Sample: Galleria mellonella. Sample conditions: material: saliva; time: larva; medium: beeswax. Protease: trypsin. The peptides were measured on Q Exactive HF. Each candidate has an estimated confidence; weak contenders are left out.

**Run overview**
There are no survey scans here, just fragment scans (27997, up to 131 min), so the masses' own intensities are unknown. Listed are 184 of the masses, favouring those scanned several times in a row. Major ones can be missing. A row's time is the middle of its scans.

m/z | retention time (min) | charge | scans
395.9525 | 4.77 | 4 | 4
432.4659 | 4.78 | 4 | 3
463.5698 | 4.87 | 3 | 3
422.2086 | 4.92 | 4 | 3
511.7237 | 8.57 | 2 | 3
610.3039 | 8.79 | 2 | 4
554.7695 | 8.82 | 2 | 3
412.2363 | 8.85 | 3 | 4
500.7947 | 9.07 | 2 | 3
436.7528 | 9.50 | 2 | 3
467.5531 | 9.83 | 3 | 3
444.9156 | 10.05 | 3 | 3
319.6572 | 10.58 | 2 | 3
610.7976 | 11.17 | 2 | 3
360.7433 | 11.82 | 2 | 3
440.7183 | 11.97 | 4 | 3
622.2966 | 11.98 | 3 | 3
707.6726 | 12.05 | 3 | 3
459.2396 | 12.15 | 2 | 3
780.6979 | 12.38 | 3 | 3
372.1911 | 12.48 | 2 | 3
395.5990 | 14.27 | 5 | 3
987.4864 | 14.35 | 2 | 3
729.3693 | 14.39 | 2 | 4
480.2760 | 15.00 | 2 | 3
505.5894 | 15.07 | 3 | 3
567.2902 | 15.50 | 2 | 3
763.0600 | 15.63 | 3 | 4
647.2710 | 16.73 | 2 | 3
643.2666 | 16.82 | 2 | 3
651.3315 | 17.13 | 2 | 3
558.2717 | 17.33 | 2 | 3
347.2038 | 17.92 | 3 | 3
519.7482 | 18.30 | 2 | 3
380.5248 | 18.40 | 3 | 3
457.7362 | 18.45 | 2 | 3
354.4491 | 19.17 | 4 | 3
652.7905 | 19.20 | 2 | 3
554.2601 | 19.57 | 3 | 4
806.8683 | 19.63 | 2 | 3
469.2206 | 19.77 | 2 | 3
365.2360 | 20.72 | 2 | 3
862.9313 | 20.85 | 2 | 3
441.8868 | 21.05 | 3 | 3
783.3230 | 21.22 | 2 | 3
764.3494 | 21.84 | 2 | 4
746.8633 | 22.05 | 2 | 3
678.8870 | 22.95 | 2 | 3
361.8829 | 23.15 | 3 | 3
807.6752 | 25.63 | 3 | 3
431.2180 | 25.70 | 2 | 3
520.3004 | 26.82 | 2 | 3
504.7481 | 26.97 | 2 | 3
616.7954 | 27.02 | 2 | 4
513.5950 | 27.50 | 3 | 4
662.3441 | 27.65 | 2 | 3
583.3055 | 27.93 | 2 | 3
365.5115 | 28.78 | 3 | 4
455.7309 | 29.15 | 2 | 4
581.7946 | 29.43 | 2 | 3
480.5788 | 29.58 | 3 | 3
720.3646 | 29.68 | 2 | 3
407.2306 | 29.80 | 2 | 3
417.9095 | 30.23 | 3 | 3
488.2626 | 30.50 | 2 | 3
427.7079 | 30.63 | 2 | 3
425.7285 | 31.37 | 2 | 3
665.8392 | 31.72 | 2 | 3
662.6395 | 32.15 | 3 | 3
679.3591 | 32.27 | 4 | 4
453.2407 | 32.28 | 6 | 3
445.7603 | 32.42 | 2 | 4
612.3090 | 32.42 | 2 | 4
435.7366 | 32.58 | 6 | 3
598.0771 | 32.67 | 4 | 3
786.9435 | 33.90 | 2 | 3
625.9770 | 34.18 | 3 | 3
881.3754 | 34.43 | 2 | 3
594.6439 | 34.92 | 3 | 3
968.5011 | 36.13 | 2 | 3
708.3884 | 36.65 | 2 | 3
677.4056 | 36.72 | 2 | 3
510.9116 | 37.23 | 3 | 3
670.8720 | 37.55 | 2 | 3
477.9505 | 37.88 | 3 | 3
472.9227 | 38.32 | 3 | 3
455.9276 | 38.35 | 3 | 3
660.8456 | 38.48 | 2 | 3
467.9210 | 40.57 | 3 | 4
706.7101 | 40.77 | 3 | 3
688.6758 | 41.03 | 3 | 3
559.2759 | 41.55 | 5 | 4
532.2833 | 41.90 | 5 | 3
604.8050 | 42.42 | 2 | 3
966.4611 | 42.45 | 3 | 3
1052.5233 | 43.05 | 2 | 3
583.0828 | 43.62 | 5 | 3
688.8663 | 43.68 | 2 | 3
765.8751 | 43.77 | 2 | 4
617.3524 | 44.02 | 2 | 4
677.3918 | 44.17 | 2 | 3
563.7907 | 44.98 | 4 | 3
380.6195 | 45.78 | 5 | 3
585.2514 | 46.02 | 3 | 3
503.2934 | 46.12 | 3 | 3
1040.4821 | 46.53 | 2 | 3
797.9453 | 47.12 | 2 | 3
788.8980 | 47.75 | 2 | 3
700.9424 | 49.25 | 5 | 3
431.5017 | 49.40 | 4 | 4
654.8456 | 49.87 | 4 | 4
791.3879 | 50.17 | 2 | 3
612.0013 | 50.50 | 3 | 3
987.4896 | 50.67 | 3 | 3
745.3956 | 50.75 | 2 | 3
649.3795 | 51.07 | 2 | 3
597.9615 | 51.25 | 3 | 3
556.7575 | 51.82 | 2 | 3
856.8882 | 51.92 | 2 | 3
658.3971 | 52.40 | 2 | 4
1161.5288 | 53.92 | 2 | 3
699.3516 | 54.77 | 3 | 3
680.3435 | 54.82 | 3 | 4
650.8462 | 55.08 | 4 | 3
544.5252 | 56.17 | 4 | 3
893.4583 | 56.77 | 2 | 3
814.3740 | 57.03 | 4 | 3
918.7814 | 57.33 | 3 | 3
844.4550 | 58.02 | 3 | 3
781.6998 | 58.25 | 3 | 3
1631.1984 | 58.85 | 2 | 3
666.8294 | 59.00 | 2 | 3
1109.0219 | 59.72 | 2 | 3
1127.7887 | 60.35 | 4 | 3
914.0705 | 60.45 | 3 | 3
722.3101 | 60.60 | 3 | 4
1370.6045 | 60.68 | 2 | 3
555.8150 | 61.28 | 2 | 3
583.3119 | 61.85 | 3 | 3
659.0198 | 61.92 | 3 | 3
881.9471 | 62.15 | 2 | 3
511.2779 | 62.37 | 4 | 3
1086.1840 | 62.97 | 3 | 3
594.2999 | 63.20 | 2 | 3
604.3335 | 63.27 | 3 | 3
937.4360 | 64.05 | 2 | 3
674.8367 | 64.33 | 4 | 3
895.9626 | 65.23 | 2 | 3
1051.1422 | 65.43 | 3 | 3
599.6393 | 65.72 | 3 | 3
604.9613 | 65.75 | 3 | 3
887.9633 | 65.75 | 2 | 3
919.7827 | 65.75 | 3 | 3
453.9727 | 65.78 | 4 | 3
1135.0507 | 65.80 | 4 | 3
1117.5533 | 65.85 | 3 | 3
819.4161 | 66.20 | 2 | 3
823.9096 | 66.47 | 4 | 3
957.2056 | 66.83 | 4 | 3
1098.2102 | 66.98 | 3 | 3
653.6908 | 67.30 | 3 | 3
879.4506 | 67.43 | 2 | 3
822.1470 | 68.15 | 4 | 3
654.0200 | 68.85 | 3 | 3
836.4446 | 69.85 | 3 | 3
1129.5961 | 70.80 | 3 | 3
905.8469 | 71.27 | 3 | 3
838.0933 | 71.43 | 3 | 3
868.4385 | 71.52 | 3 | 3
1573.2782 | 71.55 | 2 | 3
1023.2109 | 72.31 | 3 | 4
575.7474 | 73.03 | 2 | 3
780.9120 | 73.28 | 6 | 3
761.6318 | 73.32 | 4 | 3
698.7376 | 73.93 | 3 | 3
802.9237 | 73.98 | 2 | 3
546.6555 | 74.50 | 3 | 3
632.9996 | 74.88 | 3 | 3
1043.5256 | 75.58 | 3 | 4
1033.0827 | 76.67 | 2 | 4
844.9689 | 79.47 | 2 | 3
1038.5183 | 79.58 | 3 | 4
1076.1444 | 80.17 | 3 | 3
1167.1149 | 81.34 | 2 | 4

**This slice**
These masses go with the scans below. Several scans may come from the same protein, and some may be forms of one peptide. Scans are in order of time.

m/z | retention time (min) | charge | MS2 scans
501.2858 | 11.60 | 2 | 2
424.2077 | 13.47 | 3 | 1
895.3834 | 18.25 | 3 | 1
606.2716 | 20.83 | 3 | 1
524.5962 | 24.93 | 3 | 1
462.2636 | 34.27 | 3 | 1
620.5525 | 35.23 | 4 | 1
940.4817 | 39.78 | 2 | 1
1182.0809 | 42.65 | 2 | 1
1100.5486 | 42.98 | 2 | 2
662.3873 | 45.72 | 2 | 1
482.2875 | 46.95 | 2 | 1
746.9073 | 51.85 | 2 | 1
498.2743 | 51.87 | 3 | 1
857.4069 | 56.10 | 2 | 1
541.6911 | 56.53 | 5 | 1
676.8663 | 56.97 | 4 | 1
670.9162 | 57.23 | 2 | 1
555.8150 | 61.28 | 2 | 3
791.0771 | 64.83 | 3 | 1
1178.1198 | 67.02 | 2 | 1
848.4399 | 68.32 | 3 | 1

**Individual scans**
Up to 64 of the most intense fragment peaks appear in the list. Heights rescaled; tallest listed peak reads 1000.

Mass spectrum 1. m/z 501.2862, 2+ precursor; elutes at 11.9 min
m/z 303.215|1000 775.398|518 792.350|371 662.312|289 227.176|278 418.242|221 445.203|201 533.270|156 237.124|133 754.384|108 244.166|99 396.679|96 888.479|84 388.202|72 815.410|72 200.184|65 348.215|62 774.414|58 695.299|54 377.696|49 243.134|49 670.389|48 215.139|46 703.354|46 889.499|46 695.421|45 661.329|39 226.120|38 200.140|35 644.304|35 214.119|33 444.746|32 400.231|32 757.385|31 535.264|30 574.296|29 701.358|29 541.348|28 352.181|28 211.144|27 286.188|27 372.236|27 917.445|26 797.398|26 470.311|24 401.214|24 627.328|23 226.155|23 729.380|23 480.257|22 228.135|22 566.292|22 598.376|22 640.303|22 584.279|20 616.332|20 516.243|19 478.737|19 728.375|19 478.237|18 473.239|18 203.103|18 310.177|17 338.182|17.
Fragment assignments: none
Rank 1: not identified

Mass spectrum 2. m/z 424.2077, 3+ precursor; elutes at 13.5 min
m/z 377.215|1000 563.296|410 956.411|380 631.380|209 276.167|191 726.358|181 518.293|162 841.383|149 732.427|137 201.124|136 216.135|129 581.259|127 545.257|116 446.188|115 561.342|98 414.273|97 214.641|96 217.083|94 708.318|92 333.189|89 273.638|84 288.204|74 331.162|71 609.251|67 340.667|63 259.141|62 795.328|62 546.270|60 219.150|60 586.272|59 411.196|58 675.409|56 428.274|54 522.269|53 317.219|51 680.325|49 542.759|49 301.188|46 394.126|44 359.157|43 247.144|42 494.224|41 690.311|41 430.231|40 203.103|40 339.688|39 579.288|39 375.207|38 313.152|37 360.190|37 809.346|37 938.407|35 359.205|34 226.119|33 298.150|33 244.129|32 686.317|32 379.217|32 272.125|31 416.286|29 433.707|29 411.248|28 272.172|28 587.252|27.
Fragment assignments: 276.167 y2, 377.215 y3, 563.296 y4, 726.358 y5, 841.383 y6, 956.411 y7, 542.759 y8(2+), 586.272 y9(2+), 430.231 b4, 545.257 b5, 708.318 b6, 259.141 y2-NH3, 359.205 y3-H2O, 360.190 y3-NH3, 546.270 y4-NH3, 273.638 y4-NH3(2+), 938.407 y7-H2O, 690.311 b6-H2O, 680.325 a6, 203.103 internal TT, 216.135 internal SK, 244.129 internal KD, 313.152 internal SKD-H2O, 331.162 internal SKD, 359.157 internal KDD, 394.126 internal DDY, 446.188 internal SKDD
Rank 1: VSKDDYWTTR
Est. probability: 99%

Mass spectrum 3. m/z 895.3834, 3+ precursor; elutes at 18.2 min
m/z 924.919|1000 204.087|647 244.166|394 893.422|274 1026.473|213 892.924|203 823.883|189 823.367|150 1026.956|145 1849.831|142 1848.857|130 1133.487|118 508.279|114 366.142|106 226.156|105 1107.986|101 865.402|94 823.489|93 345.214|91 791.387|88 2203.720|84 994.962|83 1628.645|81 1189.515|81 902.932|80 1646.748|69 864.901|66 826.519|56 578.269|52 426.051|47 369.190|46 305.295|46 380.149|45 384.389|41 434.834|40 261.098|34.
Fragment assignments: none
Rank 1: not identified

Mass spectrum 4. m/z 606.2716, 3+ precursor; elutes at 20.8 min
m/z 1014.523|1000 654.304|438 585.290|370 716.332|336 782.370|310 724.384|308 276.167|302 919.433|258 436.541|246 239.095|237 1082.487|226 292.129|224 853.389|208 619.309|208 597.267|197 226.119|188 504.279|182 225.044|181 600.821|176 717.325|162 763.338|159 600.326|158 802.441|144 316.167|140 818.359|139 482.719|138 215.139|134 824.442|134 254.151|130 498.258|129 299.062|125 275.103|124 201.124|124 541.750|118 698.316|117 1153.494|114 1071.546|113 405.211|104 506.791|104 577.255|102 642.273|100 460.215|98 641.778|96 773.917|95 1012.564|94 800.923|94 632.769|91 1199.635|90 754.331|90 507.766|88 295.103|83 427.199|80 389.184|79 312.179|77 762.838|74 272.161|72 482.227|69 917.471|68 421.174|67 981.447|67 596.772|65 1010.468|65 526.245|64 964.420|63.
Fragment assignments: 312.179 y2, 498.258 y3, 585.290 y4, 716.332 y5, 853.389 y6, 427.199 y6(2+), 981.447 y7, 1153.494 y9, 577.255 y9(2+), 641.778 y10(2+), 698.316 y11(2+), 762.838 y12(2+), 292.129 b2, 421.174 b3, 964.420 y7-NH3, 482.227 y7-H2O(2+), 482.719 y7-NH3(2+), 632.769 y10-H2O(2+), 754.331 y12-NH3(2+), 818.359 y13-NH3(2+), 275.103 b2-NH3, 763.338 y12(2+) isotope
Rank 1: YQELEGDQHMSWHR isolated at M+1
Est. probability: 99%

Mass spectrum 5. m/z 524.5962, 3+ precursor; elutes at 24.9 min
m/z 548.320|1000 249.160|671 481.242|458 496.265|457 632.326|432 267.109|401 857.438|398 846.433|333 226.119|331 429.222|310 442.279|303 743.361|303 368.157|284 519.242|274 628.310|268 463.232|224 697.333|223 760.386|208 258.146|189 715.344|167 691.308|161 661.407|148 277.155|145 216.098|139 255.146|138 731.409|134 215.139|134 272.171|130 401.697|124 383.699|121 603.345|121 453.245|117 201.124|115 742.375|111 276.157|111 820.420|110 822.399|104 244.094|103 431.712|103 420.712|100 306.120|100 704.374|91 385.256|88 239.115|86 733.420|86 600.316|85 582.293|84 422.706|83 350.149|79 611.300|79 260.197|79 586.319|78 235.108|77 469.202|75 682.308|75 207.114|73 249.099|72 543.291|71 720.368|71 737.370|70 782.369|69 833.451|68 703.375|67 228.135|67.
Fragment assignments: 276.157 y2, 519.242 y4, 632.326 y5, 760.386 y6, 857.438 y7, 429.222 y7(2+), 267.109 b2, 368.157 b3, 481.242 b4, 628.310 b5, 715.344 b6, 258.146 y2-H2O, 742.375 y6-H2O, 743.361 y6-NH3, 420.712 y7-NH3(2+), 249.099 b2-H2O, 350.149 b3-H2O, 463.232 b4-H2O, 697.333 b6-H2O, 239.115 a2, 453.245 a4, 600.316 a5, 207.114 internal FS-CO, 215.139 internal TL, 216.098 internal NE-CO, 226.119 internal PQ, 228.135 internal LN, 235.108 internal FS, 244.094 internal NE, 582.293 internal PQLNE
Rank 1: HETLFSPQLNEEK
Est. probability: 99%

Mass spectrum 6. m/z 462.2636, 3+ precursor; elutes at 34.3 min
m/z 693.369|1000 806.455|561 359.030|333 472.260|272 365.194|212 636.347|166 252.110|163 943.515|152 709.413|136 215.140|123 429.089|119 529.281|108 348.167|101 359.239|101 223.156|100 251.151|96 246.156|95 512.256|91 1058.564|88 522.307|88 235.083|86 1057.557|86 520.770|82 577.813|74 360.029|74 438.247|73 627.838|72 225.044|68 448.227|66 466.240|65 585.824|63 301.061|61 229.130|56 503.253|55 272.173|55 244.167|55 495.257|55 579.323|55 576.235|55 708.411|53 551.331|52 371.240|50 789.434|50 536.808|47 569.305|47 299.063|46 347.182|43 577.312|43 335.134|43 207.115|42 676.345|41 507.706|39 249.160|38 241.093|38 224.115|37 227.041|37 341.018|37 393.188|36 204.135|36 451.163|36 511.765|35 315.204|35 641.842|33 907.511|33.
Fragment assignments: 246.156 y2, 359.239 y3, 522.307 y4, 636.347 y5, 693.369 y6, 806.455 y7, 943.515 y8, 472.260 y8(2+), 1057.557 y9, 529.281 y9(2+), 585.824 y10(2+), 215.140 b2, 579.323 b5, 229.130 y2-NH3, 676.345 y6-NH3, 789.434 y7-NH3, 520.770 y9-NH3(2+), 577.312 y10-NH3(2+), 627.838 y11-NH3(2+), 551.331 a5, 223.156 internal HL-CO, 224.115 internal NH-CO, 251.151 internal HL, 252.110 internal NH, 335.134 internal GNY, 365.194 internal LNH, 466.240 internal TLNH, 1058.564 y9 isotope
Rank 1: LTLNHLGNYLAR
Est. probability: 99%

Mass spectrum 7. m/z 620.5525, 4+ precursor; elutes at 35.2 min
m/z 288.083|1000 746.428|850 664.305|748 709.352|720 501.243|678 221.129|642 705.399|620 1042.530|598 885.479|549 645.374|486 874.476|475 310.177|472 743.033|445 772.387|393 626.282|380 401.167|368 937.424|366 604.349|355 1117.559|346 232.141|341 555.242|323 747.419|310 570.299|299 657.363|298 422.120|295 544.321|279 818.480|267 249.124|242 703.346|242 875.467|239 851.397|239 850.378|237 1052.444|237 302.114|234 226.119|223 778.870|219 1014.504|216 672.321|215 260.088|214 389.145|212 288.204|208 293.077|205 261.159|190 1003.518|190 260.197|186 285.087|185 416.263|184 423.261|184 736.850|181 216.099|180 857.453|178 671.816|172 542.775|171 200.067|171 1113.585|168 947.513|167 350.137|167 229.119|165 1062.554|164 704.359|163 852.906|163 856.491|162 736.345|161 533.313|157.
Fragment assignments: none
Rank 1: unidentified

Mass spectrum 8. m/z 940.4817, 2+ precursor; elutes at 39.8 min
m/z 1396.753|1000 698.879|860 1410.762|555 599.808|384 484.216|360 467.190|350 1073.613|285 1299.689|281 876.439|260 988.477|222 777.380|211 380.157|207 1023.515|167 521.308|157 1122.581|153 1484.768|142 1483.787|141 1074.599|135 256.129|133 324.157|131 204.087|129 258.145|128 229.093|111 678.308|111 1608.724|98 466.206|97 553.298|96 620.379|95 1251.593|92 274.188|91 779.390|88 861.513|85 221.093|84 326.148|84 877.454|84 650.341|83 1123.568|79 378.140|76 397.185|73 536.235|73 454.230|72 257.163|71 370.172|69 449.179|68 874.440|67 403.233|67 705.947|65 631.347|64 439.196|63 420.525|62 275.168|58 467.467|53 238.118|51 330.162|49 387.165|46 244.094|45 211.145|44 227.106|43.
Fragment assignments: none
Rank 1: unidentified

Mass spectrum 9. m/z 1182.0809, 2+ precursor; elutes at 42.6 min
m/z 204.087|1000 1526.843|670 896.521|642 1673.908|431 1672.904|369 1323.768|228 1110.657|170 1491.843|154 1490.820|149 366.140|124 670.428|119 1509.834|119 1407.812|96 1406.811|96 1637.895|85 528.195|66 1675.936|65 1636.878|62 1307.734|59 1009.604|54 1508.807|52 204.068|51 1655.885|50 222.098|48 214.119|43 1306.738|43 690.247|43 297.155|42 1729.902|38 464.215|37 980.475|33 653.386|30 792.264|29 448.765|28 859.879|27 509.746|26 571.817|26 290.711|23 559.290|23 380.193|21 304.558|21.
Fragment assignments: 670.428 y6, 896.521 y8, 448.765 y8(2+), 1009.604 y9, 1110.657 y10, 214.119 b2, 297.155 b3-H2O, 204.087 HexNAc oxonium, 366.140 HexHexNAc oxonium, 528.195 Hex2HexNAc oxonium, 1323.768 Y0, 1526.843 Y1, 1672.904 Y1+Fuc, 1673.908 Y1+Fuc isotope
Rank 1: N(+1038.38)VTIPEPTAILR isolated at M+1
Est. probability: 90%

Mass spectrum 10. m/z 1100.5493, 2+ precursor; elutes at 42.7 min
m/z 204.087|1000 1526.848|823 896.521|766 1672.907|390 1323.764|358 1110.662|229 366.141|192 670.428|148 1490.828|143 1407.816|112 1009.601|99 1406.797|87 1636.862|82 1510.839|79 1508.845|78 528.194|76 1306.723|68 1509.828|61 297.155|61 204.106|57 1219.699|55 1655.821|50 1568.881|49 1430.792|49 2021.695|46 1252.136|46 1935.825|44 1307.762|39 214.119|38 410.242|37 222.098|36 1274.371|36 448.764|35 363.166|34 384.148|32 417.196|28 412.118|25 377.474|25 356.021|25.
Fragment assignments: 670.428 y6, 896.521 y8, 448.764 y8(2+), 1009.601 y9, 1110.662 y10, 214.119 b2, 297.155 b3-H2O, 410.242 b4-H2O, 204.087 HexNAc oxonium, 366.141 HexHexNAc oxonium, 528.194 Hex2HexNAc oxonium, 1323.764 Y0, 1526.848 Y1, 1672.907 Y1+Fuc
Rank 1: N(+876.32)VTIPEPTAILR
Est. probability: 90%

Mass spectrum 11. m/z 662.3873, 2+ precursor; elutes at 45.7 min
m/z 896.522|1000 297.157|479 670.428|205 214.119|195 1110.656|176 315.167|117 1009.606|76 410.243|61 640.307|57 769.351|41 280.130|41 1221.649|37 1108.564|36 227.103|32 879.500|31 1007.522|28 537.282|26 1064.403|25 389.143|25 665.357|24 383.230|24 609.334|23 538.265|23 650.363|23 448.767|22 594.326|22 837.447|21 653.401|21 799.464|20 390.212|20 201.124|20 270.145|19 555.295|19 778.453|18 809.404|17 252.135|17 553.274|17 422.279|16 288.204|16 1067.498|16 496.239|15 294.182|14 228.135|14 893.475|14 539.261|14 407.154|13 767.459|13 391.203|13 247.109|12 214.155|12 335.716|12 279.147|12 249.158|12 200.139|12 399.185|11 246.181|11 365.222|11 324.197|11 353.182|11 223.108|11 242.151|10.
Fragment assignments: 288.204 y2, 670.428 y6, 335.716 y6(2+), 799.464 y7, 896.522 y8, 448.767 y8(2+), 1009.606 y9, 1110.656 y10, 214.119 b2, 315.167 b3, 653.401 y6-NH3, 879.500 y8-NH3, 297.157 b3-H2O, 410.243 b4-H2O, 201.124 internal VT, 227.103 internal PE, 252.135 internal PTA-H2O, 270.145 internal PTA, 383.230 internal PTAI, 399.185 internal EPTA, 496.239 internal PEPTA
Rank 1: NVTIPEPTAILR
Est. probability: 99%
Probably co-isolated: QLQNAIVLTNDLAGDKFK [z=3] - 242.151 b2, 294.182 y2, 422.279 y3, 594.326 y5, 778.453 y7, 893.475 y8, 1007.522 y9, 1108.564 y10, 1221.649 y11

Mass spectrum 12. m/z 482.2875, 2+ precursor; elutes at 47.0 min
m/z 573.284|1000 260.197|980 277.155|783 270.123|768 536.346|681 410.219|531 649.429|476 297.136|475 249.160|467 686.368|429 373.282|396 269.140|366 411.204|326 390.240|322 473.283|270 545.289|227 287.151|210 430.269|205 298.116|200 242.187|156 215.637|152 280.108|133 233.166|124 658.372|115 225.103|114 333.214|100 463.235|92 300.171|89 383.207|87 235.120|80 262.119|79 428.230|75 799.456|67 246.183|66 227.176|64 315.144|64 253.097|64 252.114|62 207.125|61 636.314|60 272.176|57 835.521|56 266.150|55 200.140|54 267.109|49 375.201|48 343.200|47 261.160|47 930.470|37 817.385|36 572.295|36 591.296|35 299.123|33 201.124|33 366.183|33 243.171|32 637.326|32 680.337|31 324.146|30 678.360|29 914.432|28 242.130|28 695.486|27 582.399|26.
Fragment assignments: 260.197 y2, 373.282 y3, 536.346 y4, 649.429 y5, 315.144 b2, 428.230 b3, 591.296 b4, 242.187 y2-H2O, 243.171 y2-NH3, 297.136 b2-H2O, 298.116 b2-NH3, 410.219 b3-H2O, 411.204 b3-NH3, 573.284 b4-H2O, 686.368 b5-H2O, 799.456 b6-H2O, 287.151 a2, 473.283 p-H2O(2+), 227.176 internal IL, 249.160 internal LY-CO, 272.176 internal WL-CO, 277.155 internal LY, 300.171 internal WL, 390.240 internal LYI, 463.235 internal WLY
Rank 1: QWLYILK
Est. probability: 99%

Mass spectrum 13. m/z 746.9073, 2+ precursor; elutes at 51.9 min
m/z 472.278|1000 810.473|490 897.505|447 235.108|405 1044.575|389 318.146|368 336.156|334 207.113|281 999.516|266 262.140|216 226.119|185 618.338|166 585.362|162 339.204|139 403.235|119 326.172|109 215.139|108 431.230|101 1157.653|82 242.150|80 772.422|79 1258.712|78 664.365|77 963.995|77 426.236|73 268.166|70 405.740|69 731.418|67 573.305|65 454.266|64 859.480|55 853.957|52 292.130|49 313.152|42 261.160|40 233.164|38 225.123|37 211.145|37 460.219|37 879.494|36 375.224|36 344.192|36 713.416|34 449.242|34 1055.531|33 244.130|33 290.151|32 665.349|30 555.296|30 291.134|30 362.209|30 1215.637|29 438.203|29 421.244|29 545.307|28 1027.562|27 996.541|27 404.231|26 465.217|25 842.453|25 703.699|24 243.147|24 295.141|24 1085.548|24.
Fragment assignments: 262.140 y2, 375.224 y3, 472.278 y4, 585.362 y5, 713.416 y6, 810.473 y7, 405.740 y7(2+), 897.505 y8, 1044.575 y9, 1157.653 y10, 1258.712 y11, 235.108 b2, 336.156 b3, 449.242 b4, 244.130 y2-H2O, 454.266 y4-H2O, 879.494 y8-H2O, 318.146 b3-H2O, 431.230 b4-H2O, 207.113 a2, 421.244 a4, 211.145 internal LP, 215.139 internal TL, 226.119 internal PQ, 233.164 internal LF-CO, 242.150 internal QL, 261.160 internal LF, 295.141 internal SPQ-H2O, 313.152 internal SPQ, 326.172 internal PID, 339.204 internal PQL, 362.209 internal TLF, 426.236 internal SPQL, 460.219 internal FSPQ, 664.365 internal PQLPID
Rank 1: YATLFSPQLPIDK
Est. probability: 99%

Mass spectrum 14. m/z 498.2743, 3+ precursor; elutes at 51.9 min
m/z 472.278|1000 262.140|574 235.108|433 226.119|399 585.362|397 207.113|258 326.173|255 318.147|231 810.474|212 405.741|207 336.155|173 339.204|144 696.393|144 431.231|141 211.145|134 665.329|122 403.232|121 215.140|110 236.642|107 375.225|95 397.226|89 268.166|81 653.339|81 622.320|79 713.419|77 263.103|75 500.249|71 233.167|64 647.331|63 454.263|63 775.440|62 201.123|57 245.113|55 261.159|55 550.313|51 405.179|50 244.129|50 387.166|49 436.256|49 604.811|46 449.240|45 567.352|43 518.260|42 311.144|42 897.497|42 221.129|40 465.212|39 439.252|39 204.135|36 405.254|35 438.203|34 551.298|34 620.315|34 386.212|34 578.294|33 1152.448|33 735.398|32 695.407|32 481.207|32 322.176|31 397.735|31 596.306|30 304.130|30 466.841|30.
Same neutral mass as scan 13, at another charge and at about the same time. Shared peaks include scan 13's b4, y2, y3, y4, y5, y6, y7 and y7(2+).
Fragment assignments: 262.140 y2, 375.225 y3, 472.278 y4, 236.642 y4(2+), 585.362 y5, 713.419 y6, 810.474 y7, 405.741 y7(2+), 235.108 b2, 336.155 b3, 449.240 b4, 596.306 b5, 244.129 y2-H2O, 245.113 y2-NH3, 454.263 y4-H2O, 567.352 y5-H2O, 695.407 y6-H2O, 696.393 y6-NH3, 397.226 y7-NH3(2+), 318.147 b3-H2O, 431.231 b4-H2O, 578.294 b5-H2O, 665.329 b6-H2O, 207.113 a2, 211.145 internal LP, 215.140 internal TL, 226.119 internal PQ, 233.167 internal LF-CO, 261.159 internal LF, 326.173 internal PID, 339.204 internal PQL, 436.256 internal PQLP, 439.252 internal LPID
Rank 1: YATLFSPQLPIDK
Est. probability: 99%

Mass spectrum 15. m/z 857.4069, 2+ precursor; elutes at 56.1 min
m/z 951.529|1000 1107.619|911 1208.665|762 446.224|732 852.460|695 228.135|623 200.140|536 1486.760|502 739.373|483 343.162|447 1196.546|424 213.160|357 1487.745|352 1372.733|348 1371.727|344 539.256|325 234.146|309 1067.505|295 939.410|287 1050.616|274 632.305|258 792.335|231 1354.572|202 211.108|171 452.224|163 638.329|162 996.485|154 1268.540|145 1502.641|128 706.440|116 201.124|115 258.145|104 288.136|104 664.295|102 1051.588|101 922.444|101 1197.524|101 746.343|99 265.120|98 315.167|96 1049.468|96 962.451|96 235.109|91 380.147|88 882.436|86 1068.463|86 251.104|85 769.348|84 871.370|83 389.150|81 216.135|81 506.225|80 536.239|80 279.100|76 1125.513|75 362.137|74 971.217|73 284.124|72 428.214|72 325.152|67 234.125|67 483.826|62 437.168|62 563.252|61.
Fragment assignments: 234.146 y2, 446.224 y4, 632.305 y5, 792.335 y6, 939.410 y7, 1354.572 y11, 213.160 b2, 216.135 y2-H2O, 428.214 y4-H2O
Rank 1: VLFSAEQFC(+57.02)WPDSK
Est. probability: 95%
Probably co-isolated: NLDYTGVVLTVSGYGR [z=2] - 228.135 b2, 343.162 b3, 452.224 y4, 506.225 b4, 539.256 y5, 638.329 y6, 664.295 b6, 739.373 y7, 852.460 y8, 951.529 y9, 1107.619 y11, 1208.665 y12, 1371.727 y13, 1486.760 y14

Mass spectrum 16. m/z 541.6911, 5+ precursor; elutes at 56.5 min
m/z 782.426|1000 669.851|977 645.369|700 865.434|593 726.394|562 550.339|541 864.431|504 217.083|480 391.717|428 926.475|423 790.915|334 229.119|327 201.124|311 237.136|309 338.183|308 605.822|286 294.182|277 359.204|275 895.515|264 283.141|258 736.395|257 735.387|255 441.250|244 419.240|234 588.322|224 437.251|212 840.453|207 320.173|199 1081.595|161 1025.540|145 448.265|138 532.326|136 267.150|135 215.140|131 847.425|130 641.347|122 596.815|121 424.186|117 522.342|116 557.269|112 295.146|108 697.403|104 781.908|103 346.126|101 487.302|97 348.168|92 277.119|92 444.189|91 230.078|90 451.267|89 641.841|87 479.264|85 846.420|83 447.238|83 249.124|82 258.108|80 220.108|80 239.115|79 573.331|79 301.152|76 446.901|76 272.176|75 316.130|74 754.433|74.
Fragment assignments: 359.204 y3, 487.302 y4, 645.369 y6, 782.426 y7, 391.717 y7(2+), 895.515 y8, 448.265 y8(2+), 1081.595 y9, 605.822 y10(2+), 641.347 y11(2+), 669.851 y12(2+), 446.901 y12(3+), 726.394 y13(2+), 790.915 y14(2+), 840.453 y15(2+), 237.136 b2, 338.183 b3, 437.251 b4, 550.339 b5, 697.403 b6, 754.433 b7, 926.475 b9, 1025.540 b10, 596.815 y10-H2O(2+), 781.908 y14-H2O(2+), 320.173 b3-H2O, 419.240 b4-H2O, 532.326 b5-H2O, 522.342 a5, 201.124 internal TV, 229.119 internal VE, 230.078 internal GDG, 239.115 internal HT, 258.108 internal GAE, 316.130 internal EW, 444.189 internal GAEW, 451.267 internal HTVL, 447.238 y12(3+) isotope
Rank 1: VHTVLFGDGVVELGAEWIHGTKPSR
Est. probability: 99%

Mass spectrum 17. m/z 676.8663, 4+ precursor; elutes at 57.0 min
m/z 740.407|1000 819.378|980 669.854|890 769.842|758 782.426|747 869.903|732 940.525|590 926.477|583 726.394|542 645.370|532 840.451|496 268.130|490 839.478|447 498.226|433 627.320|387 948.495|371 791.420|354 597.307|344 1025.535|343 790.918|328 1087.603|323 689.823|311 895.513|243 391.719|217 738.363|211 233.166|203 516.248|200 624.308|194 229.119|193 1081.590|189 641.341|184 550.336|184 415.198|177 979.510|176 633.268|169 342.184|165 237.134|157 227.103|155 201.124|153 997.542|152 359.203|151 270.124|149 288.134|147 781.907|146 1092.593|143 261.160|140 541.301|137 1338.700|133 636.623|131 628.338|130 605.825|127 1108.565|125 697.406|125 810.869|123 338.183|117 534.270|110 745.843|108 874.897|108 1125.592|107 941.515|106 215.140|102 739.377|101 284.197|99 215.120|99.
Same neutral mass as scan 16, at another charge and at about the same time. Recurring here: scan 16's y8, y9, y10(2+), y11(2+), y12(2+), y13(2+), y14(2+) and y15(2+).
Fragment assignments: 359.203 y3, 645.370 y6, 782.426 y7, 391.719 y7(2+), 895.513 y8, 1081.590 y9, 541.301 y9(2+), 605.825 y10(2+), 641.341 y11(2+), 1338.700 y12, 669.854 y12(2+), 726.394 y13(2+), 790.918 y14(2+), 840.451 y15(2+), 237.134 b2, 338.183 b3, 550.336 b5, 697.406 b6, 926.477 b9, 1025.535 b10, 628.338 y6-NH3, 597.307 y10-NH3(2+), 781.907 y14-H2O(2+), 1125.592 y21-H2O(2+), 201.124 internal TV, 229.119 internal VE, 233.166 internal LF-CO, 261.160 internal LF, 791.420 y14(2+) isotope
Rank 1: VHTVLFGDGVVELGAEWIHGTKPSR
Est. probability: 99%

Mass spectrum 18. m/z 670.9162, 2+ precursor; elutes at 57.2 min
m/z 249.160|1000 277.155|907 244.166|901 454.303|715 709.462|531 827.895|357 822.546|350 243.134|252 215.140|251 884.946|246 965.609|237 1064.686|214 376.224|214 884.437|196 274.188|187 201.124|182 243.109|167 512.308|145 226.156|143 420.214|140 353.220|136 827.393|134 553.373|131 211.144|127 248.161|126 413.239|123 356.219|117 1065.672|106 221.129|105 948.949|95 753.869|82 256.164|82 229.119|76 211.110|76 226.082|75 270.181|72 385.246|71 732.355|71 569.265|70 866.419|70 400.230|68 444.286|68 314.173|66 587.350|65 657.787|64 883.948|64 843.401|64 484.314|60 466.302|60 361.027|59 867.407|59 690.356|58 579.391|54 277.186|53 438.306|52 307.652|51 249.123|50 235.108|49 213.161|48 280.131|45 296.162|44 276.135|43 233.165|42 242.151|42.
Fragment assignments: 244.166 y2, 454.303 y4, 965.609 y9, 277.155 b2, 376.224 b3, 226.156 y2-H2O, 249.160 a2, 270.181 internal LGV
Rank 1: YLVELGVIPIPK
Est. probability: 90%

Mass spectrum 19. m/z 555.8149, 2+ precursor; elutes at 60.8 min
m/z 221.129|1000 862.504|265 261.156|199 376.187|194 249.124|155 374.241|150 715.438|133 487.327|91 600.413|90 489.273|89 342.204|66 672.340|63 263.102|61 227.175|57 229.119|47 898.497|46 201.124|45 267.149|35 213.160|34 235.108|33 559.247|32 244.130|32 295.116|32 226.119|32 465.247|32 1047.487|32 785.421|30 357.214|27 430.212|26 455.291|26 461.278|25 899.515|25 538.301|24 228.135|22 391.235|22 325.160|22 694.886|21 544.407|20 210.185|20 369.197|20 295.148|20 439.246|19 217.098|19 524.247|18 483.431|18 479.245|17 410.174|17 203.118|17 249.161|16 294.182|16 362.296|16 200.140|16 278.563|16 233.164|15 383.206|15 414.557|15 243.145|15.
Fragment assignments: 261.156 y2, 374.241 y3, 487.327 y4, 600.413 y5, 715.438 y6, 862.504 y7, 249.124 b2, 243.145 y2-H2O, 244.130 y2-NH3, 357.214 y3-NH3, 221.129 a2, 200.140 internal LN-CO, 201.124 internal DI-CO, 227.175 internal IL, 228.135 internal LN, 229.119 internal DI, 235.108 internal FD-CO, 263.102 internal FD, 267.149 internal FF-CO, 295.148 internal FF, 342.204 internal DIL, 376.187 internal FDI, 410.174 internal FFD, 455.291 internal DILL, 489.273 internal FDIL
Rank 1: TFFDILLNK
Est. probability: 99%

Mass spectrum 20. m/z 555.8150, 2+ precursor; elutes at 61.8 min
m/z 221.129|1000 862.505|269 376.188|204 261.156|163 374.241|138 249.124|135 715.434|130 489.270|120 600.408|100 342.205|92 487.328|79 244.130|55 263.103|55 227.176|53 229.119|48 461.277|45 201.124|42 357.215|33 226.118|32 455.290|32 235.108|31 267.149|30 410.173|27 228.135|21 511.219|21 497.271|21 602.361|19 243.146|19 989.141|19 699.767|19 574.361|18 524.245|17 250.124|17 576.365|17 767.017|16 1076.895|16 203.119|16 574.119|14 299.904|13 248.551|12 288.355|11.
The same precursor as scan 19. The peaks in common include that scan's b2, y2, y3, y4, y5, y6 and y7.
Fragment assignments: 261.156 y2, 374.241 y3, 487.328 y4, 600.408 y5, 715.434 y6, 862.505 y7, 249.124 b2, 511.219 b4, 243.146 y2-H2O, 244.130 y2-NH3, 357.215 y3-NH3, 221.129 a2, 201.124 internal DI-CO, 227.176 internal IL, 228.135 internal LN, 229.119 internal DI, 235.108 internal FD-CO, 263.103 internal FD, 342.205 internal DIL, 376.188 internal FDI, 410.173 internal FFD, 455.290 internal DILL, 489.270 internal FDIL
Rank 1: TFFDILLNK
Est. probability: 99%

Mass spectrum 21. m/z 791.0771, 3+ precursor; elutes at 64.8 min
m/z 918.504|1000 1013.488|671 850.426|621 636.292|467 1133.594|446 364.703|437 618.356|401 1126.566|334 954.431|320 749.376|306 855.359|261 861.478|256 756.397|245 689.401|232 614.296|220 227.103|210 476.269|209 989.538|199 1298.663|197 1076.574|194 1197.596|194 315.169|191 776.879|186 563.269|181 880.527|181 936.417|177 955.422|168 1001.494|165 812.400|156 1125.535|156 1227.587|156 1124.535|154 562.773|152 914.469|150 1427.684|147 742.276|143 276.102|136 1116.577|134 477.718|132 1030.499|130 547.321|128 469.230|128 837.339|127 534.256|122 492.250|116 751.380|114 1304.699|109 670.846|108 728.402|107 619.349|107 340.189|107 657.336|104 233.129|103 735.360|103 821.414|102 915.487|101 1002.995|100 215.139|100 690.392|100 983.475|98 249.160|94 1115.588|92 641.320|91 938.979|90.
Fragment assignments: 547.321 y5, 618.356 y6, 689.401 y7, 861.478 y9, 918.504 y10, 989.538 y11, 1076.574 y12, 1133.594 y13, 276.102 b2, 742.276 b6, 855.359 b7, 954.431 b8, 1124.535 b10, 1115.588 y13-H2O, 1116.577 y13-NH3, 837.339 b7-H2O, 936.417 b8-H2O, 315.169 internal GLGS, 1125.535 b10 isotope
Rank 1: M(+15.99)QSYDTIVIGLGSAGATAASTLAR isolated at M+1
Est. probability: 99%

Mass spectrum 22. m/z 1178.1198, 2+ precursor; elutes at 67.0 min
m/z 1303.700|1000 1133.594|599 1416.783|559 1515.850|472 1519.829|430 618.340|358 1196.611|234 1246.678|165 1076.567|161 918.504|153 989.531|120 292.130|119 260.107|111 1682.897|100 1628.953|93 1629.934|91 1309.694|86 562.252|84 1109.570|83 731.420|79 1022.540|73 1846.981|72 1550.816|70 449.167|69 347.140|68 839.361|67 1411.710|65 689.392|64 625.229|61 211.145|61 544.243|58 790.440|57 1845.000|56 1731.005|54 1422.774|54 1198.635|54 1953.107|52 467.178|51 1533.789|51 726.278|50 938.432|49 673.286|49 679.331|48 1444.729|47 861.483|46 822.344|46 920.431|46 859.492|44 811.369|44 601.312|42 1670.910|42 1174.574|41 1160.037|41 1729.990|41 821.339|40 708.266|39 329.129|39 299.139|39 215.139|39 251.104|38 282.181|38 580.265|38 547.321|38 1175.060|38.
Fragment assignments: 547.321 y5, 689.392 y7, 790.440 y8, 861.483 y9, 918.504 y10, 989.531 y11, 1076.567 y12, 1133.594 y13, 1246.678 y14, 1303.700 y15, 1416.783 y16, 1515.850 y17, 1628.953 y18, 1729.990 y19, 1845.000 y20, 260.107 b2, 347.140 b3, 625.229 b5, 726.278 b6, 839.361 b7, 938.432 b8, 329.129 b3-H2O, 708.266 b6-H2O, 822.344 b7-NH3, 811.369 a7, 215.139 internal TI, 251.104 internal SY, 467.178 internal SYDT, 1731.005 y19 isotope
Rank 1: MQSYDTIVIGLGSAGATAASTLAR isolated at M+1
Est. probability: 90%

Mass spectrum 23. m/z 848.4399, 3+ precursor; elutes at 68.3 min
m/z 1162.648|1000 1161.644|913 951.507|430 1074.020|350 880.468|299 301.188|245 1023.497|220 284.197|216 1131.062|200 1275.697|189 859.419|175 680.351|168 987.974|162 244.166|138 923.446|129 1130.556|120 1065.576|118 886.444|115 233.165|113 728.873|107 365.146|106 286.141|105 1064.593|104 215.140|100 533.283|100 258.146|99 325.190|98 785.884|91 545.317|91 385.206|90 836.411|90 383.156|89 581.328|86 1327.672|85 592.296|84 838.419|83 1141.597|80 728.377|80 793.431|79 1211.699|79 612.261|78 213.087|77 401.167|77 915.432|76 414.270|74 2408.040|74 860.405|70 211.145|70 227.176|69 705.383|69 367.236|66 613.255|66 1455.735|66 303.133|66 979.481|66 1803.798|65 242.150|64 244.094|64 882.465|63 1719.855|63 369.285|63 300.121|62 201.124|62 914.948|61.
Fragment assignments: 244.166 y2, 301.188 y3, 414.270 y4, 545.317 y5, 886.444 y8, 1141.597 y10, 1327.672 y11, 1455.735 y12, 728.377 y12(2+), 785.884 y13(2+), 859.419 y14(2+), 923.446 y15(2+), 987.974 y16(2+), 1023.497 y17(2+), 1074.020 y18(2+), 1130.556 y19(2+), 284.197 b3, 914.948 y15-NH3(2+), 728.873 y12(2+) isotope, 1131.062 y19(2+) isotope
Rank 1: LGILTAEQFDQWVRPEDMLGPK
Est. probability: 99%
Probably co-isolated: ETSTNPIASIFAWTR [z=2] - 533.283 y4, 680.351 y5, 793.431 y6, 880.468 y7, 951.507 y8, 1064.593 y9, 1161.644 y10

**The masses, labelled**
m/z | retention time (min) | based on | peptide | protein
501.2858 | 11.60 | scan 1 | unassigned | -
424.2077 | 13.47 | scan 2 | VSKDDYWTTR | Spermine oxidase-like isoform X1 (A0ABM3MB18)
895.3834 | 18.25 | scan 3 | unassigned | -
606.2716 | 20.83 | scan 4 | YQELEGDQHMSWHR isolated at M+1 | Spermine oxidase-like isoform X1 (A0ABM3MB18)
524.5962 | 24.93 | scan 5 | HETLFSPQLNEEK | a variant or close relative of Spermine oxidase-like isoform X1 (A0ABM3MB18)
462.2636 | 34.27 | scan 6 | LTLNHLGNYLAR | procollagen-lysine 5-dioxygenase (A0A6J1WVJ2)
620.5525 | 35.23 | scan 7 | unassigned | -
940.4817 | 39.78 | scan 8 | unassigned | -
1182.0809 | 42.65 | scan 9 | N(+1038.38)VTIPEPTAILR isolated at M+1 | Spermine oxidase-like isoform X1 (A0ABM3MB18)
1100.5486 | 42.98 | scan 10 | N(+876.32)VTIPEPTAILR | Spermine oxidase-like isoform X1 (A0ABM3MB18)
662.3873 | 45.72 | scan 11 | NVTIPEPTAILR | Spermine oxidase-like isoform X1 (A0ABM3MB18)
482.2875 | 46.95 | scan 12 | QWLYILK | procollagen-lysine 5-dioxygenase (A0A6J1WVJ2)
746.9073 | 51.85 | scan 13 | YATLFSPQLPIDK | Spermine oxidase-like isoform X1 (A0ABM3MB18)
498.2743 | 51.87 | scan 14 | YATLFSPQLPIDK | Spermine oxidase-like isoform X1 (A0ABM3MB18)
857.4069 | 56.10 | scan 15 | VLFSAEQFC(+57.02)WPDSK | procollagen-lysine 5-dioxygenase (A0A6J1WVJ2)
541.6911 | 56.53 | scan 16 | VHTVLFGDGVVELGAEWIHGTKPSR | Spermine oxidase-like isoform X1 (A0ABM3MB18)
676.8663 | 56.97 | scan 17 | VHTVLFGDGVVELGAEWIHGTKPSR | Spermine oxidase-like isoform X1 (A0ABM3MB18)
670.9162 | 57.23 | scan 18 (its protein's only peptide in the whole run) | YLVELGVIPIPK | Aldo-keto reductase AKR2E4-like (A0ABM3N0M8) (rests on one peptide)
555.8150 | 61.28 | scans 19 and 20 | TFFDILLNK | Spermine oxidase-like isoform X1 (A0ABM3MB18)
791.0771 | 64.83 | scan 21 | M(+15.99)QSYDTIVIGLGSAGATAASTLAR isolated at M+1 | Spermine oxidase-like isoform X1 (A0ABM3MB18)
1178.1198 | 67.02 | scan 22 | MQSYDTIVIGLGSAGATAASTLAR isolated at M+1 | Spermine oxidase-like isoform X1 (A0ABM3MB18)
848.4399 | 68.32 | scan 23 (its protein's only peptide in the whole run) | LGILTAEQFDQWVRPEDMLGPK | fumarate hydratase (A0ABM3MAY9) (rests on one peptide)

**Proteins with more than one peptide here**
- Scans 2, 4, 5, 9, 10, 11, 13, 14, 16, 17, 19, 20, 21 and 22: 8 peptides of Spermine oxidase-like isoform X1 (LOC113510349, A0ABM3MB18) or of its close relatives.
- Scans 6, 12 and 15: 3 peptides of procollagen-lysine 5-dioxygenase (LOC113519166, A0A6J1WVJ2). These scans cover residues 129-142, 255-266 and 613-619 of its 730 residues.